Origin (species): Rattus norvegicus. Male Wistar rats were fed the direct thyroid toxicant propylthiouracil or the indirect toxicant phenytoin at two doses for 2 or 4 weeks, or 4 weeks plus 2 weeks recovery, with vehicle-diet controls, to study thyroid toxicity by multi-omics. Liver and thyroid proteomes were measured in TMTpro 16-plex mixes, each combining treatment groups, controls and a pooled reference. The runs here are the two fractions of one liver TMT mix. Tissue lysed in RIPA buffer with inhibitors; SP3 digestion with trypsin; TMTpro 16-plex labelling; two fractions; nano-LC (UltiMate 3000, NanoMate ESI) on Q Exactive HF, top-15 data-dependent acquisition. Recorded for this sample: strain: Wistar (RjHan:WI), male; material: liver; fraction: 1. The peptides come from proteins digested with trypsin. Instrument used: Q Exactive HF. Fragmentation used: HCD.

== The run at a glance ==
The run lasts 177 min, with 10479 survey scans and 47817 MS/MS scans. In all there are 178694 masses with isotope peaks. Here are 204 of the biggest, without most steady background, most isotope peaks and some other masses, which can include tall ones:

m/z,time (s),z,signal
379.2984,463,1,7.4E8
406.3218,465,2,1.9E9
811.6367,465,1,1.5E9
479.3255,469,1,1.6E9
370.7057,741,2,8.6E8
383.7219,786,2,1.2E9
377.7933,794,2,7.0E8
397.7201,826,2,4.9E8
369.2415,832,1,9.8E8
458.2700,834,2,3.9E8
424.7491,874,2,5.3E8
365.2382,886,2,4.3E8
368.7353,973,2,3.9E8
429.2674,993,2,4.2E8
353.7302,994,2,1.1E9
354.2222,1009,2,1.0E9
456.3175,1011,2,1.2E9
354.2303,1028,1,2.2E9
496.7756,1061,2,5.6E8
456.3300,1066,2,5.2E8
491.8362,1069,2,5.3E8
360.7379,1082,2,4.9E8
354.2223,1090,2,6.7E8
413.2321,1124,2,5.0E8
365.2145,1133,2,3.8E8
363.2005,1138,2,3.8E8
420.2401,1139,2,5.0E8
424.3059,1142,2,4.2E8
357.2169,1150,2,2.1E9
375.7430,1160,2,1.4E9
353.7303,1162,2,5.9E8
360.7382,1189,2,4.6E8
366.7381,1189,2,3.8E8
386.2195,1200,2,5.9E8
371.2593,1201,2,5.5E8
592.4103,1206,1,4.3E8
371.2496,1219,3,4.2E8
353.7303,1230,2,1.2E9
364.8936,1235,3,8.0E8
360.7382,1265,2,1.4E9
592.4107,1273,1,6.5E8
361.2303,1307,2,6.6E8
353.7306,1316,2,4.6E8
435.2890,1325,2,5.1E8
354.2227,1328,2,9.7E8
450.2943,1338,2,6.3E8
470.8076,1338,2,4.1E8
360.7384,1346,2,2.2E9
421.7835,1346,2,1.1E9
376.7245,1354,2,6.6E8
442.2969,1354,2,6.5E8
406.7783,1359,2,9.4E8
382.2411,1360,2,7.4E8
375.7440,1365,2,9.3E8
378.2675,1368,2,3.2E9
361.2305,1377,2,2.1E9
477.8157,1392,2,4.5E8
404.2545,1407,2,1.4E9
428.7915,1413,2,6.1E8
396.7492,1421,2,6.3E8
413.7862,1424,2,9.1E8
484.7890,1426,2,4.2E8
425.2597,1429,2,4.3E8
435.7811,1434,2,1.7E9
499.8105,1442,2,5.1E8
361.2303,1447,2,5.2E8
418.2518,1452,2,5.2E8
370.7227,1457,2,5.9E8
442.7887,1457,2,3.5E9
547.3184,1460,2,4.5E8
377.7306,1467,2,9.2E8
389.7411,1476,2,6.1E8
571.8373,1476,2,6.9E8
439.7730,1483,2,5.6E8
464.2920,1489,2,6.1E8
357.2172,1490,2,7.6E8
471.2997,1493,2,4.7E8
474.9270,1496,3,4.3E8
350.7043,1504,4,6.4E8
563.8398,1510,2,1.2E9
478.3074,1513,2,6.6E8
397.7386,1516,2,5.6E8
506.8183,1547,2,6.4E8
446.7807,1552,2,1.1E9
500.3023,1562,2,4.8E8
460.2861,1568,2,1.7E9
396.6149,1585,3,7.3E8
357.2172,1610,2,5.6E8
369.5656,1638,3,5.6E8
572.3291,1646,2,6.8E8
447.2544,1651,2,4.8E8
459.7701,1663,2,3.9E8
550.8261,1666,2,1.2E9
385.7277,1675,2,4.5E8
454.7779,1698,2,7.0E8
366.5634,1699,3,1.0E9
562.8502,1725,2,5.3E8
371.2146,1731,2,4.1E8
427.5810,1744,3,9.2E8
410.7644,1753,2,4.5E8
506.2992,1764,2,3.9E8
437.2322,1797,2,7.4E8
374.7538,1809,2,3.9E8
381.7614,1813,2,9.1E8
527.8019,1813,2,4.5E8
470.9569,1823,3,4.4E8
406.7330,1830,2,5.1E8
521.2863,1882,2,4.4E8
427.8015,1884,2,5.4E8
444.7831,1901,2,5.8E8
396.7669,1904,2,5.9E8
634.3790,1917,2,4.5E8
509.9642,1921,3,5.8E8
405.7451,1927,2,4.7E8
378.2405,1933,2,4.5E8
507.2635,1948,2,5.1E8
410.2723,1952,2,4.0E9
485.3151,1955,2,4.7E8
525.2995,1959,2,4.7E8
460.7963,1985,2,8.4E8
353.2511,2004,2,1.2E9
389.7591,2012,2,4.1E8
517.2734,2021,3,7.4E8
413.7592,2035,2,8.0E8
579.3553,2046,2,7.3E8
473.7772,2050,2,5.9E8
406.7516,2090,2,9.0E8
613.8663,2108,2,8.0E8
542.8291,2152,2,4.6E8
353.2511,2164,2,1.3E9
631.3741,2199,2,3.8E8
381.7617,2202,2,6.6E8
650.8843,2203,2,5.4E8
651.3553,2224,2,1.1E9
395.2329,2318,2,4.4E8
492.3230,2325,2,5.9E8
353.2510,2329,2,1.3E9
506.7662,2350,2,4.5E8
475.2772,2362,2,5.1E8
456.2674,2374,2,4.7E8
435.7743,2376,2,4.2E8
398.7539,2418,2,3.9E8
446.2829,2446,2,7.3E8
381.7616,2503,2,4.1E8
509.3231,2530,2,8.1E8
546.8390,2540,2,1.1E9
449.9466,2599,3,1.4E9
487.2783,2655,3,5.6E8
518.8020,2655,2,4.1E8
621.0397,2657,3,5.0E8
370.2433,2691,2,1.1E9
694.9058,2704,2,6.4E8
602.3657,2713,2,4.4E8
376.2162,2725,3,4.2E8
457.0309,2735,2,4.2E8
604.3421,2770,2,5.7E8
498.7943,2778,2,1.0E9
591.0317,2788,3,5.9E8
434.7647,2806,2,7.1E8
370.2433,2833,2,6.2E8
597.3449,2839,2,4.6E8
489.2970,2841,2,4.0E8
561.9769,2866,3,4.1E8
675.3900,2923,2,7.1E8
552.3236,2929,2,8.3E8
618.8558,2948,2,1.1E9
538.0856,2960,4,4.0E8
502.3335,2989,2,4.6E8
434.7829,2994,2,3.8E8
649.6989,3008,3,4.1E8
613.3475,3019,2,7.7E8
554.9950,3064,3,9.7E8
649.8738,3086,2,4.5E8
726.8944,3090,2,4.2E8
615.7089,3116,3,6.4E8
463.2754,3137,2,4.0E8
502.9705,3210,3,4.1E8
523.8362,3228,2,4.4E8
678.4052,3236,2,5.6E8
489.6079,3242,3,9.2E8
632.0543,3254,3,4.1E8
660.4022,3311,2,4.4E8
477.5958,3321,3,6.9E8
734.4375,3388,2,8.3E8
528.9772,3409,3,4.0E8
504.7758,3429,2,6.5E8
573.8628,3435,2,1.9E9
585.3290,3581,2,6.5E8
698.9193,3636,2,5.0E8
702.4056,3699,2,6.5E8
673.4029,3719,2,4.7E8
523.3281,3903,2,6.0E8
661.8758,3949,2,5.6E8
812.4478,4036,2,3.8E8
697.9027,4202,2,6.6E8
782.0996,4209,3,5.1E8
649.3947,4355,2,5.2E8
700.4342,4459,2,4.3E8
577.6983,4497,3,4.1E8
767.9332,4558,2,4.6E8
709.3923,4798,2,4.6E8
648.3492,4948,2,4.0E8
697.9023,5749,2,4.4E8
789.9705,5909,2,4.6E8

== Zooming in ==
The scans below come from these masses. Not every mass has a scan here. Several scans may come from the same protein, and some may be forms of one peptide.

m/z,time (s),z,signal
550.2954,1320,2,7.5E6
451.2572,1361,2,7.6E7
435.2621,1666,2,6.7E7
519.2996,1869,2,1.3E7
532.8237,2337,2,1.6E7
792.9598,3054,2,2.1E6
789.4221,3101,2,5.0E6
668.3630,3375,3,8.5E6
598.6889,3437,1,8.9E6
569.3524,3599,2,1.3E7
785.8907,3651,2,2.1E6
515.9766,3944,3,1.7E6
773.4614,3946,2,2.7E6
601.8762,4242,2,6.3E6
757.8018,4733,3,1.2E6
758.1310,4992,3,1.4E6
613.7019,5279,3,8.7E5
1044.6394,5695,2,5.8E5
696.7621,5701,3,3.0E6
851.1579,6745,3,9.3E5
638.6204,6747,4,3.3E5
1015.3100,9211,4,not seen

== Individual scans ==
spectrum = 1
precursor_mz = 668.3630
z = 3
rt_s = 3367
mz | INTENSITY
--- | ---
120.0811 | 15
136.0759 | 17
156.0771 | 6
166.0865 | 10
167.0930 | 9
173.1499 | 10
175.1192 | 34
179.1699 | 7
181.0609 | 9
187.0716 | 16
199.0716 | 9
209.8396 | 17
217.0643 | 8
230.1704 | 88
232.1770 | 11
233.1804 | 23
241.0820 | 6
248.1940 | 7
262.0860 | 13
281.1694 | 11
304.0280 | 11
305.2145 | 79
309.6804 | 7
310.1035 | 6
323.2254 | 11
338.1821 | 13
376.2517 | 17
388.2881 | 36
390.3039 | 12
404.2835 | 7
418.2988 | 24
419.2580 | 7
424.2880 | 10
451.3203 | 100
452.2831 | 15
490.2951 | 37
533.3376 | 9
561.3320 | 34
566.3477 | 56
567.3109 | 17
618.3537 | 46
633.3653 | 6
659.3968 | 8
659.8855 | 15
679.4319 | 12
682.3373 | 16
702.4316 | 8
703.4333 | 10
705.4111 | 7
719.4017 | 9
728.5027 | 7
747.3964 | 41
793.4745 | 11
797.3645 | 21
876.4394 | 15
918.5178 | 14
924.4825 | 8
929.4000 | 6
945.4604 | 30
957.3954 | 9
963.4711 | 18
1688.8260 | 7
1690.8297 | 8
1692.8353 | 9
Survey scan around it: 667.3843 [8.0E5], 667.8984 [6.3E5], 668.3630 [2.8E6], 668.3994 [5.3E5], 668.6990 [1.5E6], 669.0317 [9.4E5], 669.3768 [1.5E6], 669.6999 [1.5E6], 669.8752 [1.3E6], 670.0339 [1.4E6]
Peaks accounted for: y1+ +K[TMTpro] 451.3203 | b1+ +[TMTpro]-F 452.2831 | b2+ +D 567.3109 | b3+ +D 682.3373 | b4+ +D 797.3645 | b5+ +C[Carbamidomethyl] 957.3954 | a1+ 424.2880 | a5+ 929.4000 | Imm-F 120.0811 | Imm-Y 136.0759 | whole tag 305.2145
ID: [TMTpro]-FDDDC[Carbamidomethyl]YK[TMTpro]K[TMTpro]
Match confidence: firm, 98%
Source protein: Cytochrome P450 3A18 (Cyp3a18, Q64581)

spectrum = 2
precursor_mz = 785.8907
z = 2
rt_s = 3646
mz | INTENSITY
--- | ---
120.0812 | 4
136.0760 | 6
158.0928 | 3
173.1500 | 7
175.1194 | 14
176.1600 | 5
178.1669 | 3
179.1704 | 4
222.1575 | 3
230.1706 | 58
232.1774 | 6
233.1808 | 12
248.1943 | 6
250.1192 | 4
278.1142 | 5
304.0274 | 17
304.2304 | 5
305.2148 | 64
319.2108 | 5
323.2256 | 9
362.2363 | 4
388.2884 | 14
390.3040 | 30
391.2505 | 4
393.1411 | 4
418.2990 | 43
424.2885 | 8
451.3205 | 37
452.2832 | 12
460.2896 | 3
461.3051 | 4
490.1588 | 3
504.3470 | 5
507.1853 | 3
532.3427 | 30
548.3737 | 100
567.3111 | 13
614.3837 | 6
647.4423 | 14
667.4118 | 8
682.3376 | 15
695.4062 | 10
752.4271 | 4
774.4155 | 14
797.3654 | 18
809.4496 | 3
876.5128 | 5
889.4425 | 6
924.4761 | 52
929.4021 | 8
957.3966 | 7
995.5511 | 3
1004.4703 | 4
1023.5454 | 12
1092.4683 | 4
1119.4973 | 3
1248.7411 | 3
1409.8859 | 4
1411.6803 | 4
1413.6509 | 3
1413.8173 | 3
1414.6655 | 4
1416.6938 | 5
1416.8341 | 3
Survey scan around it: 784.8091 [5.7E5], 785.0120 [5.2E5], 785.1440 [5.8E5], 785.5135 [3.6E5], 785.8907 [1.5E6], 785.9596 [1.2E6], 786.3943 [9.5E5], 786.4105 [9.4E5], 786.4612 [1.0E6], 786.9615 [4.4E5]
Against scan 1, this peptide measures about 432.30 Da lighter. Recurring here: that scan's b1+, b2+, b3+, b4+, b5+ and y1+.
Peaks accounted for: y1+ +K[TMTpro] 451.3205 | y2+ +Y 614.3837 | y3+ +C[Carbamidomethyl] 774.4155 | y4+ +D 889.4425 | y5+ +D 1004.4703 | y6+ +D 1119.4973 | b1+ +[TMTpro]-F 452.2832 | b2+ +D 567.3111 | b3+ +D 682.3376 | b4+ +D 797.3654 | b5+ +C[Carbamidomethyl] 957.3966 | a1+ 424.2885 | a5+ 929.4021 | Imm-F 120.0812 | Imm-Y 136.0760 | whole tag 305.2148
ID: [TMTpro]-FDDDC[Carbamidomethyl]YK[TMTpro]
Match confidence: firm, 99%
Source protein: Cytochrome P450 3A18 (Cyp3a18, Q64581)
Probable second peptide in the scan: [TMTpro]-INYGGDVPK[TMTpro] (2+), giving b2+ 532.3427 | y2+ 548.3737 | y3+ 647.4423 | b3+ 695.4062 | b4+ 752.4271 | b5+ 809.4496 | y6+ 876.5128 | b6+ 924.4761 | b7+ 1023.5454

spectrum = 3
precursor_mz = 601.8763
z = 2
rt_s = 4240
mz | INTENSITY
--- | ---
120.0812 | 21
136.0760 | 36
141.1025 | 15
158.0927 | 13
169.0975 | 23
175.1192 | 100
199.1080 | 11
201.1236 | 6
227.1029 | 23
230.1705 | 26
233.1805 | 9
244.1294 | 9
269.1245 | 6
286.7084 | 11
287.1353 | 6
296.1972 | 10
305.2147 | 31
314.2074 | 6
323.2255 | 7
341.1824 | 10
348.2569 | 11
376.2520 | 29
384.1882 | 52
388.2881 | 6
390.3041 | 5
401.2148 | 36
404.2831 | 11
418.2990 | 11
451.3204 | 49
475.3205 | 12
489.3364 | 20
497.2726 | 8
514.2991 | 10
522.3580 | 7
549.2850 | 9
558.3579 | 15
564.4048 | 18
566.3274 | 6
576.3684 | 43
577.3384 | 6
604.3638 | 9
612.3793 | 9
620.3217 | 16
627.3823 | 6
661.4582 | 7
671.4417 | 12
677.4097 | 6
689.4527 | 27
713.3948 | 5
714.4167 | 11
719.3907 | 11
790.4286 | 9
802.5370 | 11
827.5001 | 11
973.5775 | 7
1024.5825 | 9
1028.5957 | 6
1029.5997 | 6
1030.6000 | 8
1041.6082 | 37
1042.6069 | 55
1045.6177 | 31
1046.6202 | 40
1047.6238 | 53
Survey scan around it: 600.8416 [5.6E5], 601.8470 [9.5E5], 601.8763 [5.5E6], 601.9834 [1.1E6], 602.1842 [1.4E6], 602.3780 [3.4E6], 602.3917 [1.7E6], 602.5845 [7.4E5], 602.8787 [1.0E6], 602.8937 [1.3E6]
Peaks accounted for: y1+ +R 175.1192 | y3+ +PE 401.2148 | y4+ +L 514.2991 | y5+ +L 627.3823 | y6+ +S 714.4167 | y7+ +I 827.5001 | b1+ +[TMTpro]-A 376.2520 | b2+ +I 489.3364 | b3+ +S 576.3684 | b4+ +L 689.4527 | b5+ +L 802.5370 | y1-NH3+ 158.0927 | y2-NH3+ 287.1353 | y3-NH3+ 384.1882 | y4-NH3+ 497.2726 | b3-H2O+ 558.3579 | b4-H2O+ 671.4417 | a1+ 348.2569 | a4+ 661.4582 | internal ISL-H2O 296.1972 | internal ISL 314.2074 | whole tag 305.2147
ID: [TMTpro]-AISLLPER
Match confidence: firm, 99%
Source protein: Tetratricopeptide repeat protein 36 (Ttc36, Q66H45)

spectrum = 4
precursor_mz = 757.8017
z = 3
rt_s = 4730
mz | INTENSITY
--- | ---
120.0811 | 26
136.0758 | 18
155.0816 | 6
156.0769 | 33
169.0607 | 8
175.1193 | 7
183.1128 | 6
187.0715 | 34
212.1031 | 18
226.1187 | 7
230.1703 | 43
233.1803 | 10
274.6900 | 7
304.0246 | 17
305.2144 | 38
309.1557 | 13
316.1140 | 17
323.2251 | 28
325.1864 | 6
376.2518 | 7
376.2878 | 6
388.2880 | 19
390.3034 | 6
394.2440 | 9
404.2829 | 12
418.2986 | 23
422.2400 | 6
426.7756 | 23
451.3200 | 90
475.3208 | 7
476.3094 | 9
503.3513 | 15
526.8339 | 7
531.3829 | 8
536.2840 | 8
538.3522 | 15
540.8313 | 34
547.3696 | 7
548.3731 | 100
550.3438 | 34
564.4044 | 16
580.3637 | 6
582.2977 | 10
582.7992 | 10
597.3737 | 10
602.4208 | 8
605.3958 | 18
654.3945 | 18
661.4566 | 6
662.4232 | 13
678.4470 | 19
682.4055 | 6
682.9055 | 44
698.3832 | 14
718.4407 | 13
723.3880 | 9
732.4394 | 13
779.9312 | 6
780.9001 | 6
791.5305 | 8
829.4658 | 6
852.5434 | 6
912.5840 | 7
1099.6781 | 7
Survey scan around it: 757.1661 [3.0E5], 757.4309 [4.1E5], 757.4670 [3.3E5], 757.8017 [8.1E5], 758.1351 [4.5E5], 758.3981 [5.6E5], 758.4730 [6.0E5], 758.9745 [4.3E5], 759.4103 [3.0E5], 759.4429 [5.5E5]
Peaks accounted for: y1+ +K[TMTpro] 451.3200 | y2+ +P 548.3731 | y2++ 274.6900 | y3+ +I 661.4566 | b2+ +[TMTpro]-K[TMTpro]D 852.5434 | b2++ 426.7756 | b3++ +V 476.3094 | b4++ +E 540.8313 | b5++ +I 597.3737 | b6++ +N 654.3945 | b7++ +G 682.9055 | b8++ +V 732.4394 | Imm-F 120.0811 | whole tag 305.2144
ID: [TMTpro]-K[TMTpro]DVEINGVFIPK[TMTpro]
Match confidence: firm, 99%
Source protein: Cytochrome P450 3A18 (Cyp3a18, Q64581)

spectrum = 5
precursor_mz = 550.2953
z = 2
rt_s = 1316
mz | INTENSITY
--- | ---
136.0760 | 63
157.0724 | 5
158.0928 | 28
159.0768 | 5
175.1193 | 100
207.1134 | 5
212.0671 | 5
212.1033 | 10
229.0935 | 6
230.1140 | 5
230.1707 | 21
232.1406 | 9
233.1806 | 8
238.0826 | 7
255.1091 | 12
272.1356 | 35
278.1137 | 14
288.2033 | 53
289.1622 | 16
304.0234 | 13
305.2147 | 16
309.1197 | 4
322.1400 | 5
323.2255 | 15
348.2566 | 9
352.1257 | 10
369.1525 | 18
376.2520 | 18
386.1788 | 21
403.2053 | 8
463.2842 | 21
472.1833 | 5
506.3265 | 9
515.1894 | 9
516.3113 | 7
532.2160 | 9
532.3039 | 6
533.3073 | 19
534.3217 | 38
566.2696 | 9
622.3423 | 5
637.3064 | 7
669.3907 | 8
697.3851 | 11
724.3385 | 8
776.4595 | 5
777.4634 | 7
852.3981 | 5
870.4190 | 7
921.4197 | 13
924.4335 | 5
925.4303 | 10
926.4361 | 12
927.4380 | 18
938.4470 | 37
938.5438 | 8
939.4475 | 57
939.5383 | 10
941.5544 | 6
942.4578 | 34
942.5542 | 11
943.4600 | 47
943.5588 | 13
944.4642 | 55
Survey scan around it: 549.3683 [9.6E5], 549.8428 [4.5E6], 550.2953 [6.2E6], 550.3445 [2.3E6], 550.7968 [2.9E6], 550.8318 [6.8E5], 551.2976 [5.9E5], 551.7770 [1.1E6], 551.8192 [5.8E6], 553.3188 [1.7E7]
Peaks accounted for: y1+ +R 175.1193 | y2+ +N 289.1622 | y3+ +N 403.2053 | y4+ +Y 566.2696 | y5+ +A 637.3064 | y6+ +S 724.3385 | b1+ +[TMTpro]-A 376.2520 | b2+ +S 463.2842 | b3+ +A 534.3217 | b4+ +Y 697.3851 | y1-NH3+ 158.0928 | y2-NH3+ 272.1356 | y3-NH3+ 386.1788 | b3-H2O+ 516.3113 | a1+ 348.2566 | a3+ 506.3265 | a4+ 669.3907 | internal SAY 322.1400 | Imm-Y 136.0760 | whole tag 305.2147
ID: [TMTpro]-ASAYNNR
Match confidence: firm, 99%
Source protein: Tetratricopeptide repeat protein 36 (Ttc36, Q66H45)

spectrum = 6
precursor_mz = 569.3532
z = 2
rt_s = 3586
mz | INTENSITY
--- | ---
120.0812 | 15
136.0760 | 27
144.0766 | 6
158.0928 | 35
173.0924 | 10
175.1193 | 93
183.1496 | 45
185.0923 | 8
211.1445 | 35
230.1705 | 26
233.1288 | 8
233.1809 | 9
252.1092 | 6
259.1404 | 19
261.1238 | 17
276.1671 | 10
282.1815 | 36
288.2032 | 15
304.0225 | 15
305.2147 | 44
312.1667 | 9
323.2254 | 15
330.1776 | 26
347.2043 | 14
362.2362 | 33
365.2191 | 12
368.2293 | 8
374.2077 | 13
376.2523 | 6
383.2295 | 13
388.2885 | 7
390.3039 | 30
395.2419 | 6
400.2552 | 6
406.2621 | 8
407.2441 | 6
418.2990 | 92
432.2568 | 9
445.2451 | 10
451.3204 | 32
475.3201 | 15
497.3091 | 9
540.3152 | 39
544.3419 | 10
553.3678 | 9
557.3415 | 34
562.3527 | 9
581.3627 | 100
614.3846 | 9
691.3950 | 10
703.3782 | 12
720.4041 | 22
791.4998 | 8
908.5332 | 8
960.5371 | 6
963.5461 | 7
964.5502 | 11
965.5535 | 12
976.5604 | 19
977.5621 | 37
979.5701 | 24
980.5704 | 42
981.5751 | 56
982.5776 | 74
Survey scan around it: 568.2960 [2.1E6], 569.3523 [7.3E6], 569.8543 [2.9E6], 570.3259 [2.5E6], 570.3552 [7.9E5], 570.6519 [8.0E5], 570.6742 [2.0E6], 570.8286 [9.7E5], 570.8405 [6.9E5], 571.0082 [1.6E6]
Peaks accounted for: y1+ +R 175.1193 | y2+ +T 276.1671 | y3+ +A 347.2043 | y5+ +PI 557.3415 | y6+ +Y 720.4041 | b1+ +[TMTpro]-L 418.2990 | b2+ +Y 581.3627 | b4+ +PI 791.4998 | y1-NH3+ 158.0928 | y2-NH3+ 259.1404 | y3-NH3+ 330.1776 | y5-NH3+ 540.3152 | y6-NH3+ 703.3782 | a1+ 390.3039 | a2+ 553.3678 | internal AT 173.0924 | internal PI-CO 183.1496 | internal PI 211.1445 | internal YP-CO 233.1288 | internal YP 261.1238 | internal PIA 282.1815 | internal YPI 374.2077 | internal PIAT 383.2295 | internal YPIA 445.2451 | Imm-Y 136.0760 | whole tag 305.2147
ID: [TMTpro]-LYPIATR
Match confidence: firm, 99%
Source protein: Cytochrome P450 3A18 (Cyp3a18, Q64581)

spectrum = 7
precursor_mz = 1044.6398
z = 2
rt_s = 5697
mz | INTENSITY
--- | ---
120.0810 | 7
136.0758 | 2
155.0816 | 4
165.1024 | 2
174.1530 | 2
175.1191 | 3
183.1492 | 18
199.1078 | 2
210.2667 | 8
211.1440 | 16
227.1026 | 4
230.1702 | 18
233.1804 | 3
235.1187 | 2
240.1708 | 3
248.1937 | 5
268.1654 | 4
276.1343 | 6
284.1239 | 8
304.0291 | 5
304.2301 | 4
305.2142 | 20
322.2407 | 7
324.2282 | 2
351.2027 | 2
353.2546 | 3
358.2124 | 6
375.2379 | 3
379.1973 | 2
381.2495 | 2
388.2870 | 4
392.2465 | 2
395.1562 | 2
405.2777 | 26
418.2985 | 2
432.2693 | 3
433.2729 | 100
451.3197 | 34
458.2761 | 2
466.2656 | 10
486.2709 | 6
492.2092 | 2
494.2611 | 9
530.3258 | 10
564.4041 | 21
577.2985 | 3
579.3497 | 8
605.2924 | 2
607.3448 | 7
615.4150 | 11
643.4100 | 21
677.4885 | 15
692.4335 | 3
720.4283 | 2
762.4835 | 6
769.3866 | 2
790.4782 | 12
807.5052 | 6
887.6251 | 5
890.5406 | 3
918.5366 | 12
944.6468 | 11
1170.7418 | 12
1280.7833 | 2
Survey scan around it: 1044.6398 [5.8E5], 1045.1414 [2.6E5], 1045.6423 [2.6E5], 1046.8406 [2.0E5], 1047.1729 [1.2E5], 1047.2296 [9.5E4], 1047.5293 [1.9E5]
Peaks accounted for: y1+ +K[TMTpro] 451.3197 | y2+ +L 564.4041 | y3+ +I 677.4885 | y5+ +PI 887.6251 | y6+ +G 944.6468 | y8+ +PE 1170.7418 | b1+ +[TMTpro]-Q 433.2729 | b2+ +P 530.3258 | b3+ +I 643.4100 | b4+ +F 790.4782 | b5+ +Q 918.5366 | y9-H2O+ 1280.7833 | a1+ 405.2777 | a3+ 615.4150 | a4+ 762.4835 | a5+ 890.5406 | internal GP 155.0816 | internal PI-CO 183.1492 | internal PE-CO 199.1078 | internal PI 211.1440 | internal PE 227.1026 | internal GPI 268.1654 | internal FQ 276.1343 | internal PEG 284.1239 | internal PII 324.2282 | internal PIF 358.2124 | internal GPII 381.2495 | internal PIFQ 486.2709 | internal PEGPI 494.2611 | internal PEGPII 607.3448 | Imm-F 120.0810 | whole tag 305.2142
ID: [TMTpro]-QPIFQPEGPIILK[TMTpro]
Match confidence: firm, 99%
Source protein: Cytochrome P450 3A18 (Cyp3a18, Q64581)

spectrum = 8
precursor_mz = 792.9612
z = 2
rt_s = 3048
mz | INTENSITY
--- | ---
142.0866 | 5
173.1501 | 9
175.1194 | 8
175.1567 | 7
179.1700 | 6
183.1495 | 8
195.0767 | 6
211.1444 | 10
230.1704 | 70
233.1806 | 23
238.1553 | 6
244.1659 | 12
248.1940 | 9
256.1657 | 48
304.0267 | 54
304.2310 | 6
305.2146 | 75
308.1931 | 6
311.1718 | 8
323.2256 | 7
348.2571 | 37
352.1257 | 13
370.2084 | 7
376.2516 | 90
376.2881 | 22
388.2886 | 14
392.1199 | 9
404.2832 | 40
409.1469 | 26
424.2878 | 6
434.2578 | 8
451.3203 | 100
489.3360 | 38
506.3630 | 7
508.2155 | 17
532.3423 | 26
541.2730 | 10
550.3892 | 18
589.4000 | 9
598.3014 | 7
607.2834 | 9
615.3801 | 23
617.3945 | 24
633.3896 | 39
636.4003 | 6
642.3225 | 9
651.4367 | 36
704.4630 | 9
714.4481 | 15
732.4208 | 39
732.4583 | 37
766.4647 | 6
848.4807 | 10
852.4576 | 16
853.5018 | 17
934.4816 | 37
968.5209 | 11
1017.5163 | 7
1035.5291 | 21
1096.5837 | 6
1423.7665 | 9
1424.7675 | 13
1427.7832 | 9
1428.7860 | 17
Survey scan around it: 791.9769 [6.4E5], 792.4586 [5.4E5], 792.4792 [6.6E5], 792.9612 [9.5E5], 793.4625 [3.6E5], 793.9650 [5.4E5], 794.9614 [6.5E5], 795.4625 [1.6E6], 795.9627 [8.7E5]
Peaks accounted for: y1+ +K[TMTpro] 451.3203 | y2+ +V 550.3892 | y3+ +T 651.4367 | y4+ +D 766.4647 | y5+ +S 853.5018 | y6+ +D 968.5209 | y7+ +Q 1096.5837 | b1+ +[TMTpro]-A 376.2516 | b2+ +L 489.3360 | b3+ +Q 617.3945 | b4+ +D 732.4208 | b6+ +SD 934.4816 | b7+ +T 1035.5291 | b7-H2O+ 1017.5163 | a1+ 348.2571 | a3+ 589.4000 | whole tag 305.2146
ID: [TMTpro]-ALQDSDTVK[TMTpro]
Match confidence: firm, 99%
Source protein: Torsin-1A-interacting protein 2 (Tor1aip2, Q6P752)

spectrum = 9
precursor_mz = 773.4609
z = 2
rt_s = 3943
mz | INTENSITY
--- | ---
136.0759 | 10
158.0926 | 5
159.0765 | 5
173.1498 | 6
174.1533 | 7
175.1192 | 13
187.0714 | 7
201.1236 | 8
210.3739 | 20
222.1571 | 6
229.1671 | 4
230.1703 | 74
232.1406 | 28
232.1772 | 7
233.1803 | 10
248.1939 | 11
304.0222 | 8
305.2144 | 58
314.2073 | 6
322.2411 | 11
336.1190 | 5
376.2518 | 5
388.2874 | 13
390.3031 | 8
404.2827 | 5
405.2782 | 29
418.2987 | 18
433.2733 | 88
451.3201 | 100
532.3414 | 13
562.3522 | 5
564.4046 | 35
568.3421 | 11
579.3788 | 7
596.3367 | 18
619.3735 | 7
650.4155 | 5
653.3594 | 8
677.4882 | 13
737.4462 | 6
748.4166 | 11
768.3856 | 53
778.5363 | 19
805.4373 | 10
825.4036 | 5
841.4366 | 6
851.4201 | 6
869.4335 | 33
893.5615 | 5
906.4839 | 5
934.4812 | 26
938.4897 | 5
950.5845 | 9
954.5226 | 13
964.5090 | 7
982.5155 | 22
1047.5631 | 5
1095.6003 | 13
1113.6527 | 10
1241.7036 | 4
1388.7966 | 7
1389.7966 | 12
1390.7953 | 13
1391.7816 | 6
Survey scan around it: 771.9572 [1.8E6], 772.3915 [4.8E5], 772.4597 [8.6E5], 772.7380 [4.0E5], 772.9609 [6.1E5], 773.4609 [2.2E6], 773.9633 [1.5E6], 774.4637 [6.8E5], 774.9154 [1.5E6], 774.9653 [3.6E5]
Peaks accounted for: y1+ +K[TMTpro] 451.3201 | y2+ +L 564.4046 | y3+ +L 677.4882 | y4+ +T 778.5363 | y5+ +D 893.5615 | y6+ +G 950.5845 | y7+ +Y 1113.6527 | b1+ +[TMTpro]-Q 433.2733 | b2+ +Y 596.3367 | b3+ +G 653.3594 | b4+ +D 768.3856 | b5+ +T 869.4335 | b6+ +L 982.5155 | b7+ +L 1095.6003 | b5-H2O+ 851.4201 | b6-H2O+ 964.5090 | a1+ 405.2782 | a2+ 568.3421 | a5+ 841.4366 | a6+ 954.5226 | internal YGD 336.1190 | Imm-Y 136.0759 | whole tag 305.2144
ID: [TMTpro]-QYGDTLLK[TMTpro]
Match confidence: firm, 99%
Source protein: Cytochrome P450 3A18 (Cyp3a18, Q64581)

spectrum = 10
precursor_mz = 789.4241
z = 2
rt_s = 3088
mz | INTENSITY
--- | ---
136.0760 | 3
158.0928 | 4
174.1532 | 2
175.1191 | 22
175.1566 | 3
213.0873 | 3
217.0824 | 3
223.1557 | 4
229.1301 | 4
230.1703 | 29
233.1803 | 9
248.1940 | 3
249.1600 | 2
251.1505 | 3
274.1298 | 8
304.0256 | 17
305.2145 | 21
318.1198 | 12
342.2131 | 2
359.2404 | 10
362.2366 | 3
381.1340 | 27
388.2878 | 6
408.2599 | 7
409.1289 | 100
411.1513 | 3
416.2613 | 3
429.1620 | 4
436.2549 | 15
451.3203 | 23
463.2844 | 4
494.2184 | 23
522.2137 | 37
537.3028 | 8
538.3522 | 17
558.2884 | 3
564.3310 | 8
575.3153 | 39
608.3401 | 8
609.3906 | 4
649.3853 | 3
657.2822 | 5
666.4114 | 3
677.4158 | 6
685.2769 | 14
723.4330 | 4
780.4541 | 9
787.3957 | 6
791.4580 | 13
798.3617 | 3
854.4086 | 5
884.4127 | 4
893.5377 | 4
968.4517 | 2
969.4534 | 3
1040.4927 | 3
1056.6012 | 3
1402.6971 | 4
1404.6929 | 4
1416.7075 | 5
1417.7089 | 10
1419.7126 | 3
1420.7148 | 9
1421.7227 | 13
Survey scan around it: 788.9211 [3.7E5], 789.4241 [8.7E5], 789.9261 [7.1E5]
Peaks accounted for: y1+ +R 175.1191 | y3+ +IA 359.2404 | y5+ +SE 575.3153 | y7+ +PD 787.3957 | y10++ +TLN 558.2884 | b1+ +[TMTpro]-G 362.2366 | b2+ +T 463.2844 | b3+ +T 564.3310 | b4+ +L 677.4158 | b5+ +N 791.4580 | y1-NH3+ 158.0928 | y2-NH3+ 229.1301 | y3-NH3+ 342.2131 | y8-NH3+ 884.4127 | whole tag 305.2145
ID: [TMTpro]-GTTLNPDSEIAR
Match confidence: firm, 99%
Source protein: Cell adhesion molecule CEACAM1 (Ceacam1, P16573)

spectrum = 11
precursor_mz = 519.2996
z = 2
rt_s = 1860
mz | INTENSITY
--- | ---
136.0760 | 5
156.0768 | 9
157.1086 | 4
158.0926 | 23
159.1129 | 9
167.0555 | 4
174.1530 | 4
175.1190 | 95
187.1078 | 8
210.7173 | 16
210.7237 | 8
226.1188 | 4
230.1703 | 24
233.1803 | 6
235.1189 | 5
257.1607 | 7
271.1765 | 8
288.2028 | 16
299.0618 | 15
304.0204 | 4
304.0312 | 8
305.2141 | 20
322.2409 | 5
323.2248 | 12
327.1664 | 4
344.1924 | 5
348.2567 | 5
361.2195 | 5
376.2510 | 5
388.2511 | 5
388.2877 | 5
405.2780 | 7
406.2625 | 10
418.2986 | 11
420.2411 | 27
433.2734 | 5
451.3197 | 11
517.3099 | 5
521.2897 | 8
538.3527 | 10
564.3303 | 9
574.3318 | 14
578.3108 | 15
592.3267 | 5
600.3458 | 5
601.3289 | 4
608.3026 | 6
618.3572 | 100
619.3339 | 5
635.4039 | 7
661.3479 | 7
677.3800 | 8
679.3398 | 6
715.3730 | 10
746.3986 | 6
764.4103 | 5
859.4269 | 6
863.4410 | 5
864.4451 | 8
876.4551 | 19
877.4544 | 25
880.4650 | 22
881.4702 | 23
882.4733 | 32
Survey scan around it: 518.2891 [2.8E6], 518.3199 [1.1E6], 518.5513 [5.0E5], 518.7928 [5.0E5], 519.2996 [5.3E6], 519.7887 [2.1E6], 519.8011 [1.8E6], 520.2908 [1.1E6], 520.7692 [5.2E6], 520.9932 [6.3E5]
Peaks accounted for: y1+ +R 175.1190 | y3+ +SV 361.2195 | y5+ +GV 517.3099 | y6+ +T 618.3572 | b1+ +[TMTpro]-D 420.2411 | b2+ +T 521.2897 | b3+ +G 578.3108 | b4+ +V 677.3800 | b5+ +S 764.4103 | y1-H2O+ 157.1086 | y1-NH3+ 158.0926 | y2-NH3+ 257.1607 | y3-NH3+ 344.1924 | y6-H2O+ 600.3458 | y6-NH3+ 601.3289 | b5-H2O+ 746.3986 | whole tag 305.2141
ID: [TMTpro]-DTGVSVR
Match confidence: firm, 99%
Source protein: Cell adhesion molecule CEACAM1 (Ceacam1, P16573)

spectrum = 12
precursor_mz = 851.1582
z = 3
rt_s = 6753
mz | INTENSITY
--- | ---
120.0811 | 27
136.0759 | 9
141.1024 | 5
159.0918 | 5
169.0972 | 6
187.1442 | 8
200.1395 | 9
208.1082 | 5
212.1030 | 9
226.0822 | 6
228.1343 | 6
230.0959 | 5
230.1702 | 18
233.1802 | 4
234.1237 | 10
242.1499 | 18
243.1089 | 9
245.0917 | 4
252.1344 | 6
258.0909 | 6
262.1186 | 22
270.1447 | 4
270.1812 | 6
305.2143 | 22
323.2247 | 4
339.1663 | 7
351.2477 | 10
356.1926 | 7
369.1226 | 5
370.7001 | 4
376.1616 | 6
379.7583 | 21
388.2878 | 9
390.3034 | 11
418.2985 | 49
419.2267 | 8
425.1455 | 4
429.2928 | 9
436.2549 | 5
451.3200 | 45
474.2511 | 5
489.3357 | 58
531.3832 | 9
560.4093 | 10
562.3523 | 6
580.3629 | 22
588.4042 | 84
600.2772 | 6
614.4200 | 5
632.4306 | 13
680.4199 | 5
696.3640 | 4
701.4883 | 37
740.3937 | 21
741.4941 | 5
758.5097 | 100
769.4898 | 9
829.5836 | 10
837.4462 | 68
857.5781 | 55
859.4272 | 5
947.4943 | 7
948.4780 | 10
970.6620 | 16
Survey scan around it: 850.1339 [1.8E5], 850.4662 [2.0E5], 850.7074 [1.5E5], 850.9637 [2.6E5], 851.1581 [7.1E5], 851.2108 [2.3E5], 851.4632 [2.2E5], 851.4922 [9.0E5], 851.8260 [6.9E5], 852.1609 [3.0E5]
Peaks accounted for: y1+ +K[TMTpro] 451.3200 | y2+ +E 580.3629 | y3+ +C[Carbamidomethyl] 740.3937 | y3++ 370.7001 | y4+ +P 837.4462 | y4++ 419.2267 | b1+ +[TMTpro]-L 418.2985 | b2+ +A 489.3357 | b3+ +V 588.4042 | b4+ +I 701.4883 | b5+ +G 758.5097 | b6+ +V 857.5781 | b7+ +L 970.6620 | y2-H2O+ 562.3523 | y5-H2O+ 947.4943 | y5-NH3+ 948.4780 | y5-H2O++ 474.2511 | a1+ 390.3034 | a3+ 560.4093 | a6+ 829.5836 | internal NI-CO 200.1395 | internal NI 228.1343 | internal PC[Carbamidomethyl]-CO 230.0959 | internal NF-CO 234.1237 | internal LQ 242.1499 | internal QN 243.1089 | internal PC[Carbamidomethyl] 258.0909 | internal NF 262.1186 | internal VIG 270.1812 | internal LQN 356.1926 | internal NFN 376.1616 | Imm-F 120.0811 | whole tag 305.2143
ID: [TMTpro]-LAVIGVLQNFNIQPC[Carbamidomethyl]EK[TMTpro]
Match confidence: firm, 99%
Source protein: Cytochrome P450 3A18 (Cyp3a18, Q64581)

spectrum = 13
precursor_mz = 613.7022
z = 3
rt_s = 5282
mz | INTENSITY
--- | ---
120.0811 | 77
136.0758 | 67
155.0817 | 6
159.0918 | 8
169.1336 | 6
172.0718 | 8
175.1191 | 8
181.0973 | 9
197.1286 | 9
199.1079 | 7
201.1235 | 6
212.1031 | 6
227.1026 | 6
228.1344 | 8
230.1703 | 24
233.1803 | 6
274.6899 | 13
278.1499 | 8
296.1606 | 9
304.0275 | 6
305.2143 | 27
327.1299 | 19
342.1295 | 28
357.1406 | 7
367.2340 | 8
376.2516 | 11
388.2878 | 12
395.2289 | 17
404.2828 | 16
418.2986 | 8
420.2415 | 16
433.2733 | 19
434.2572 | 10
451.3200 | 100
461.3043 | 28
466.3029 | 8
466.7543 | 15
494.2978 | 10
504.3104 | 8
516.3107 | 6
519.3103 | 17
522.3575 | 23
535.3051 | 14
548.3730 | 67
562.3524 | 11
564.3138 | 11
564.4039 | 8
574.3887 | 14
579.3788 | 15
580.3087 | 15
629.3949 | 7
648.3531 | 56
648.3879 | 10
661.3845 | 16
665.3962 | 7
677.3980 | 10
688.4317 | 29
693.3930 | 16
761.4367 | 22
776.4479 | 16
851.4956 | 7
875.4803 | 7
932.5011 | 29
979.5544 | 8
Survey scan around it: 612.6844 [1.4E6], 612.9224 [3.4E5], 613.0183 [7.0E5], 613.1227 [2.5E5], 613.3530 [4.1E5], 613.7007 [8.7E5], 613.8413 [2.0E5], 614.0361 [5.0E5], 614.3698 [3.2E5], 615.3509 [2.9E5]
Relative to scan 4, the neutral mass is about 432.30 Da lighter. Recurring here: scan 4's y1+, y2+ and y2++. Moved by the same mass: that scan's b2+ to 420.2415 (b1+ here).
Peaks accounted for: y1+ +K[TMTpro] 451.3200 | y2+ +P 548.3730 | y2++ 274.6899 | b1+ +[TMTpro]-D 420.2415 | b2+ +V 519.3103 | b3+ +E 648.3531 | b4+ +I 761.4367 | b5+ +N 875.4803 | b6+ +G 932.5011 | Imm-F 120.0811 | whole tag 305.2143
ID: [TMTpro]-DVEINGVFIPK[TMTpro]
Match confidence: firm, 99%
Source protein: Cytochrome P450 3A18 (Cyp3a18, Q64581) (or a close relative)

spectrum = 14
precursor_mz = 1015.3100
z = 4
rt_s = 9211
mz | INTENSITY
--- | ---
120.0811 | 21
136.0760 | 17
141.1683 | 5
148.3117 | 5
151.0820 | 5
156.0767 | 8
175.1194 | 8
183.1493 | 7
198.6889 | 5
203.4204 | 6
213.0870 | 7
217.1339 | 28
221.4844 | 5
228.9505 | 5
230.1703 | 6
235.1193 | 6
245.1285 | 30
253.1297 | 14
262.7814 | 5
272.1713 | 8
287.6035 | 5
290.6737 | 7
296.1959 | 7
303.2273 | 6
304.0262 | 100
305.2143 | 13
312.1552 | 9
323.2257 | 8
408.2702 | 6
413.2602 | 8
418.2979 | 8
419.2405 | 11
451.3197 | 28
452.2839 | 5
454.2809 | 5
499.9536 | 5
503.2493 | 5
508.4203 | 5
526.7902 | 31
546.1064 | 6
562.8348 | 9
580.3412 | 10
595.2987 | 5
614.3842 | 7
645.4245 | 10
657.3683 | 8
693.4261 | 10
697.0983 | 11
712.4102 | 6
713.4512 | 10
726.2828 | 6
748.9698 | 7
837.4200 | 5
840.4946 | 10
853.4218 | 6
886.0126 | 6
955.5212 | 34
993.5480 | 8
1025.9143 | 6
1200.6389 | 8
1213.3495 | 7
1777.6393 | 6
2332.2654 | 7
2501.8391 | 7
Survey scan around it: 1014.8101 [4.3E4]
Peaks accounted for: y1+ +R 175.1194 | y2+ +P 272.1713 | y3+ +F 419.2405 | y8+ 993.5480 | b1+ +[TMTpro]-F 452.2839 | b2+ +Q 580.3412 | b3+ +I 693.4261 | b4+ +F 840.4946 | b5+ +D 955.5212 | internal PIYE 503.2493 | Imm-F 120.0811 | Imm-Y 136.0760 | whole tag 305.2143
ID: [TMTpro]-FQIFDPFLLSVVLFPFLTPIYEMLNFSIFPR with an M+3 precursor
Match confidence: good, 90%
Source protein: Cytochrome P450 3A18 (Cyp3a18, Q64581)

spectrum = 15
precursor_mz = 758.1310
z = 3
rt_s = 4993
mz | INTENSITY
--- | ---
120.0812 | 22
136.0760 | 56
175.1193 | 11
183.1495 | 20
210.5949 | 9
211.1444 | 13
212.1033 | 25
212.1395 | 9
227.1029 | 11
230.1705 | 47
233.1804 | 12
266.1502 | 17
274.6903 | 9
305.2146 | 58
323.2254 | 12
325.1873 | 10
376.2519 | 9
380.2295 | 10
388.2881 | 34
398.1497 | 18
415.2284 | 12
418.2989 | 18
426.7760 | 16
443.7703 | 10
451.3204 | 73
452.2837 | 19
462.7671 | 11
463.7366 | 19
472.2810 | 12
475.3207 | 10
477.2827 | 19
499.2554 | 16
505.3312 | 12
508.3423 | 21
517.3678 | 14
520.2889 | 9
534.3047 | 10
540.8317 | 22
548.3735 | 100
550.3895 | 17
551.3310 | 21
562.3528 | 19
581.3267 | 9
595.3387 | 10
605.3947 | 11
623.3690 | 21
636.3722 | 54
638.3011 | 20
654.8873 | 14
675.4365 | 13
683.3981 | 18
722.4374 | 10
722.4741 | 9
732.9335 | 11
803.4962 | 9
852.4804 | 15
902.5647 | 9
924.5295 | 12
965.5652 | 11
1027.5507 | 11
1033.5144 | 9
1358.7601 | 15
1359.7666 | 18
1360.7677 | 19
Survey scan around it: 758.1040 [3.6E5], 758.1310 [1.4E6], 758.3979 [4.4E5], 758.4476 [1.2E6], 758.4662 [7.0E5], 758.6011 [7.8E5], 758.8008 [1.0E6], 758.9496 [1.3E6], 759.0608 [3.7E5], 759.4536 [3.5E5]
Relative to scan 4, this peptide measures about 0.99 Da heavier. The peaks in common include that scan's b2++, b4++, y1+, y2+ and y2++. Moved by the same mass, divided by the ion's charge: scan 4's b6++ to 654.8873, b7++ to 683.3981, b8++ to 732.9335.
Peaks accounted for: y1+ +K[TMTpro] 451.3204 | y2+ +P 548.3735 | y2++ 274.6903 | b2++ +[TMTpro]-K[TMTpro]D 426.7760 | b4++ +VE 540.8317 | b6++ +IN[Deamidated] 654.8873 | b7++ +G 683.3981 | b8++ +V 732.9335 | Imm-F 120.0812 | whole tag 305.2146
ID: [TMTpro]-K[TMTpro]DVEIN[Deamidated]GVFIPK[TMTpro]
Match confidence: firm, 98%
Source protein: Cytochrome P450 3A18 (Cyp3a18, Q64581)

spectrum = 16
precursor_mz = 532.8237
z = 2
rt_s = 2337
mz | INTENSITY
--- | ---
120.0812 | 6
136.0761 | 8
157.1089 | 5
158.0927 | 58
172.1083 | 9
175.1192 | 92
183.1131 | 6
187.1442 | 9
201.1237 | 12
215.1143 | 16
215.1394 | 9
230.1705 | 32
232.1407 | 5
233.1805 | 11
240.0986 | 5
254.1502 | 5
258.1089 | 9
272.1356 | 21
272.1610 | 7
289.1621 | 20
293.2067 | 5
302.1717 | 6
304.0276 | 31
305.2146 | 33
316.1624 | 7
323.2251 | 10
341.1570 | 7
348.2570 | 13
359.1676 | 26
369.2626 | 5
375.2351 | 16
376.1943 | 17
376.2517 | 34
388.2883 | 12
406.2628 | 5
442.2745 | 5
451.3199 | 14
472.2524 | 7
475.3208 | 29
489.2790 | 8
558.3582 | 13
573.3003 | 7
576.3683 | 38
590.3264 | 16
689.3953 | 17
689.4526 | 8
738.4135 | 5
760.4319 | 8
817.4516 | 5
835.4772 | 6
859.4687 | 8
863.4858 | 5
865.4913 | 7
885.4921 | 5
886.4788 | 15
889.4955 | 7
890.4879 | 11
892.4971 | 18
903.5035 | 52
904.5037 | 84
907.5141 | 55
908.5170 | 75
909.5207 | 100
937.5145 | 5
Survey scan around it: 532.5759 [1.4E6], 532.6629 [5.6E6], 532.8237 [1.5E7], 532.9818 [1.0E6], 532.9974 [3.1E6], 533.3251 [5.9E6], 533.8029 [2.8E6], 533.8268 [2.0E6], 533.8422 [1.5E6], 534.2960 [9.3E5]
Peaks accounted for: y1+ +R 175.1192 | y2+ +G 232.1407 | y3+ +G 289.1621 | y4+ +S 376.1943 | y5+ +L 489.2790 | y6+ +T 590.3264 | y7+ +V 689.3953 | b1+ +[TMTpro]-A 376.2517 | b2+ +V 475.3208 | b3+ +T 576.3683 | b4+ +L 689.4526 | y1-H2O+ 157.1089 | y1-NH3+ 158.0927 | y2-NH3+ 215.1143 | y3-NH3+ 272.1356 | y4-NH3+ 359.1676 | y5-NH3+ 472.2524 | y6-NH3+ 573.3003 | b3-H2O+ 558.3582 | a1+ 348.2570 | internal TLS 302.1717 | whole tag 305.2146
ID: [TMTpro]-AVTLSGGR
Match confidence: firm, 99%
Source protein: Tetratricopeptide repeat protein 36 (Ttc36, Q66H45)

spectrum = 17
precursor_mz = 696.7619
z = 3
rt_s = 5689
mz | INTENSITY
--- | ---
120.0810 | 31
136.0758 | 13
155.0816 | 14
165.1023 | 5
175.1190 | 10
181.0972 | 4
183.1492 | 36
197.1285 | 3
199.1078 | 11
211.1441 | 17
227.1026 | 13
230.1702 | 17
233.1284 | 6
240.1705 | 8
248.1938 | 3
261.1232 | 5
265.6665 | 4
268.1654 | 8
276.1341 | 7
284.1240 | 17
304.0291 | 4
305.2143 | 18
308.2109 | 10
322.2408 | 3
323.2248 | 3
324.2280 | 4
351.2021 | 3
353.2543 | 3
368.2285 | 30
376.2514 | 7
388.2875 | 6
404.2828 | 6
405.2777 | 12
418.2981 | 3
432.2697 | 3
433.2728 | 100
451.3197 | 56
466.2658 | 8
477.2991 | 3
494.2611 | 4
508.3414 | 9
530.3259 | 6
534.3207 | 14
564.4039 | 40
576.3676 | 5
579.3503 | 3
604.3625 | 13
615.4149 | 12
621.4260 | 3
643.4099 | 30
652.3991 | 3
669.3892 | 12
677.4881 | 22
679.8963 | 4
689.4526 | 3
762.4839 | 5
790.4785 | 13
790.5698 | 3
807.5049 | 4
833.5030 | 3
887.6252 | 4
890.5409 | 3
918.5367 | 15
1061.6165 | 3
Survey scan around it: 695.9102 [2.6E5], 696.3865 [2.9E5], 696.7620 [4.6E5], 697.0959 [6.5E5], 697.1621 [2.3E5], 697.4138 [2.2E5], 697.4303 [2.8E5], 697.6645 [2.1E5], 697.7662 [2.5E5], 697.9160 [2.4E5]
The same neutral mass as scan 7, in a different charge state and at about the same time. The peaks in common include scan 7's b2+, b3+, b4+, b5+, y1+, y2+, y3+ and y5+.
Peaks accounted for: y1+ +K[TMTpro] 451.3197 | y2+ +L 564.4039 | y3+ +I 677.4881 | y4+ +I 790.5698 | y5+ +P 887.6252 | b1+ +[TMTpro]-Q 433.2728 | b2+ +P 530.3259 | b3+ +I 643.4099 | b4+ +F 790.4785 | b5+ +Q 918.5367 | a1+ 405.2777 | a3+ 615.4149 | a4+ 762.4839 | a5+ 890.5409 | internal GP 155.0816 | internal PI-CO 183.1492 | internal PE-CO 199.1078 | internal PI 211.1441 | internal PE 227.1026 | internal GPI 268.1654 | internal FQ 276.1341 | internal PEG 284.1240 | internal PII 324.2280 | internal PEGPI 494.2611 | Imm-F 120.0810 | whole tag 305.2143
ID: [TMTpro]-QPIFQPEGPIILK[TMTpro]
Match confidence: firm, 99%
Source protein: Cytochrome P450 3A18 (Cyp3a18, Q64581)

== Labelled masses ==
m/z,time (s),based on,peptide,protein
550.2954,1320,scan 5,[TMTpro]-ASAYNNR,Ttc36
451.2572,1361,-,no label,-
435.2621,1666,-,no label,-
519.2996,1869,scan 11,[TMTpro]-DTGVSVR,Ceacam1
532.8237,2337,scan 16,[TMTpro]-AVTLSGGR,Ttc36
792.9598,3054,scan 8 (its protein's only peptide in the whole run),[TMTpro]-ALQDSDTVK[TMTpro],Tor1aip2 (rests on one peptide)
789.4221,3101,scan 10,[TMTpro]-GTTLNPDSEIAR,Ceacam1
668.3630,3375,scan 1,[TMTpro]-FDDDC[Carbamidomethyl]YK[TMTpro]K[TMTpro],Cyp3a18
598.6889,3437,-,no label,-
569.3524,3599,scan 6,[TMTpro]-LYPIATR,Cyp3a18
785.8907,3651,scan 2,[TMTpro]-FDDDC[Carbamidomethyl]YK[TMTpro],Cyp3a18
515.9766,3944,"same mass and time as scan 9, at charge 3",[TMTpro]-QYGDTLLK[TMTpro],Cyp3a18
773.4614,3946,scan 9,[TMTpro]-QYGDTLLK[TMTpro],Cyp3a18
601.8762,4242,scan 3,[TMTpro]-AISLLPER,Ttc36
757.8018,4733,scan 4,[TMTpro]-K[TMTpro]DVEINGVFIPK[TMTpro],Cyp3a18
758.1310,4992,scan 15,[TMTpro]-K[TMTpro]DVEIN[Deamidated]GVFIPK[TMTpro],Cyp3a18
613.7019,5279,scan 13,[TMTpro]-DVEINGVFIPK[TMTpro],Cyp3a18 (or a close relative)
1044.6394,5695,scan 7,[TMTpro]-QPIFQPEGPIILK[TMTpro],Cyp3a18
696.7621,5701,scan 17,[TMTpro]-QPIFQPEGPIILK[TMTpro],Cyp3a18
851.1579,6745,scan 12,[TMTpro]-LAVIGVLQNFNIQPC[Carbamidomethyl]EK[TMTpro],Cyp3a18
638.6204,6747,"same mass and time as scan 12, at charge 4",[TMTpro]-LAVIGVLQNFNIQPC[Carbamidomethyl]EK[TMTpro],Cyp3a18
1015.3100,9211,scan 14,[TMTpro]-FQIFDPFLLSVVLFPFLTPIYEMLNFSIFPR with an M+3 precursor,Cyp3a18

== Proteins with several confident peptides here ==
- Scans 1, 2, 4, 6, 7, 9, 12, 13, 14, 15 and 17: 9 peptides of Cytochrome P450 3A18 (Cyp3a18, Q64581). These scans cover residues 60-67, 151-158, 213-243, 366-372, 379-390, 454-470 and 480-492 of its 497 residues. 1 of the peptides could also come from a close relative.
- Scans 3, 5 and 16: 3 peptides of Tetratricopeptide repeat protein 36 (Ttc36, Q66H45). These scans cover residues 74-88 and 108-115 of its 186 residues.
- Scans 10 and 11: 2 peptides of Cell adhesion molecule CEACAM1 (Ceacam1, P16573). These scans cover residues 70-81 and 348-354 of its 519 residues.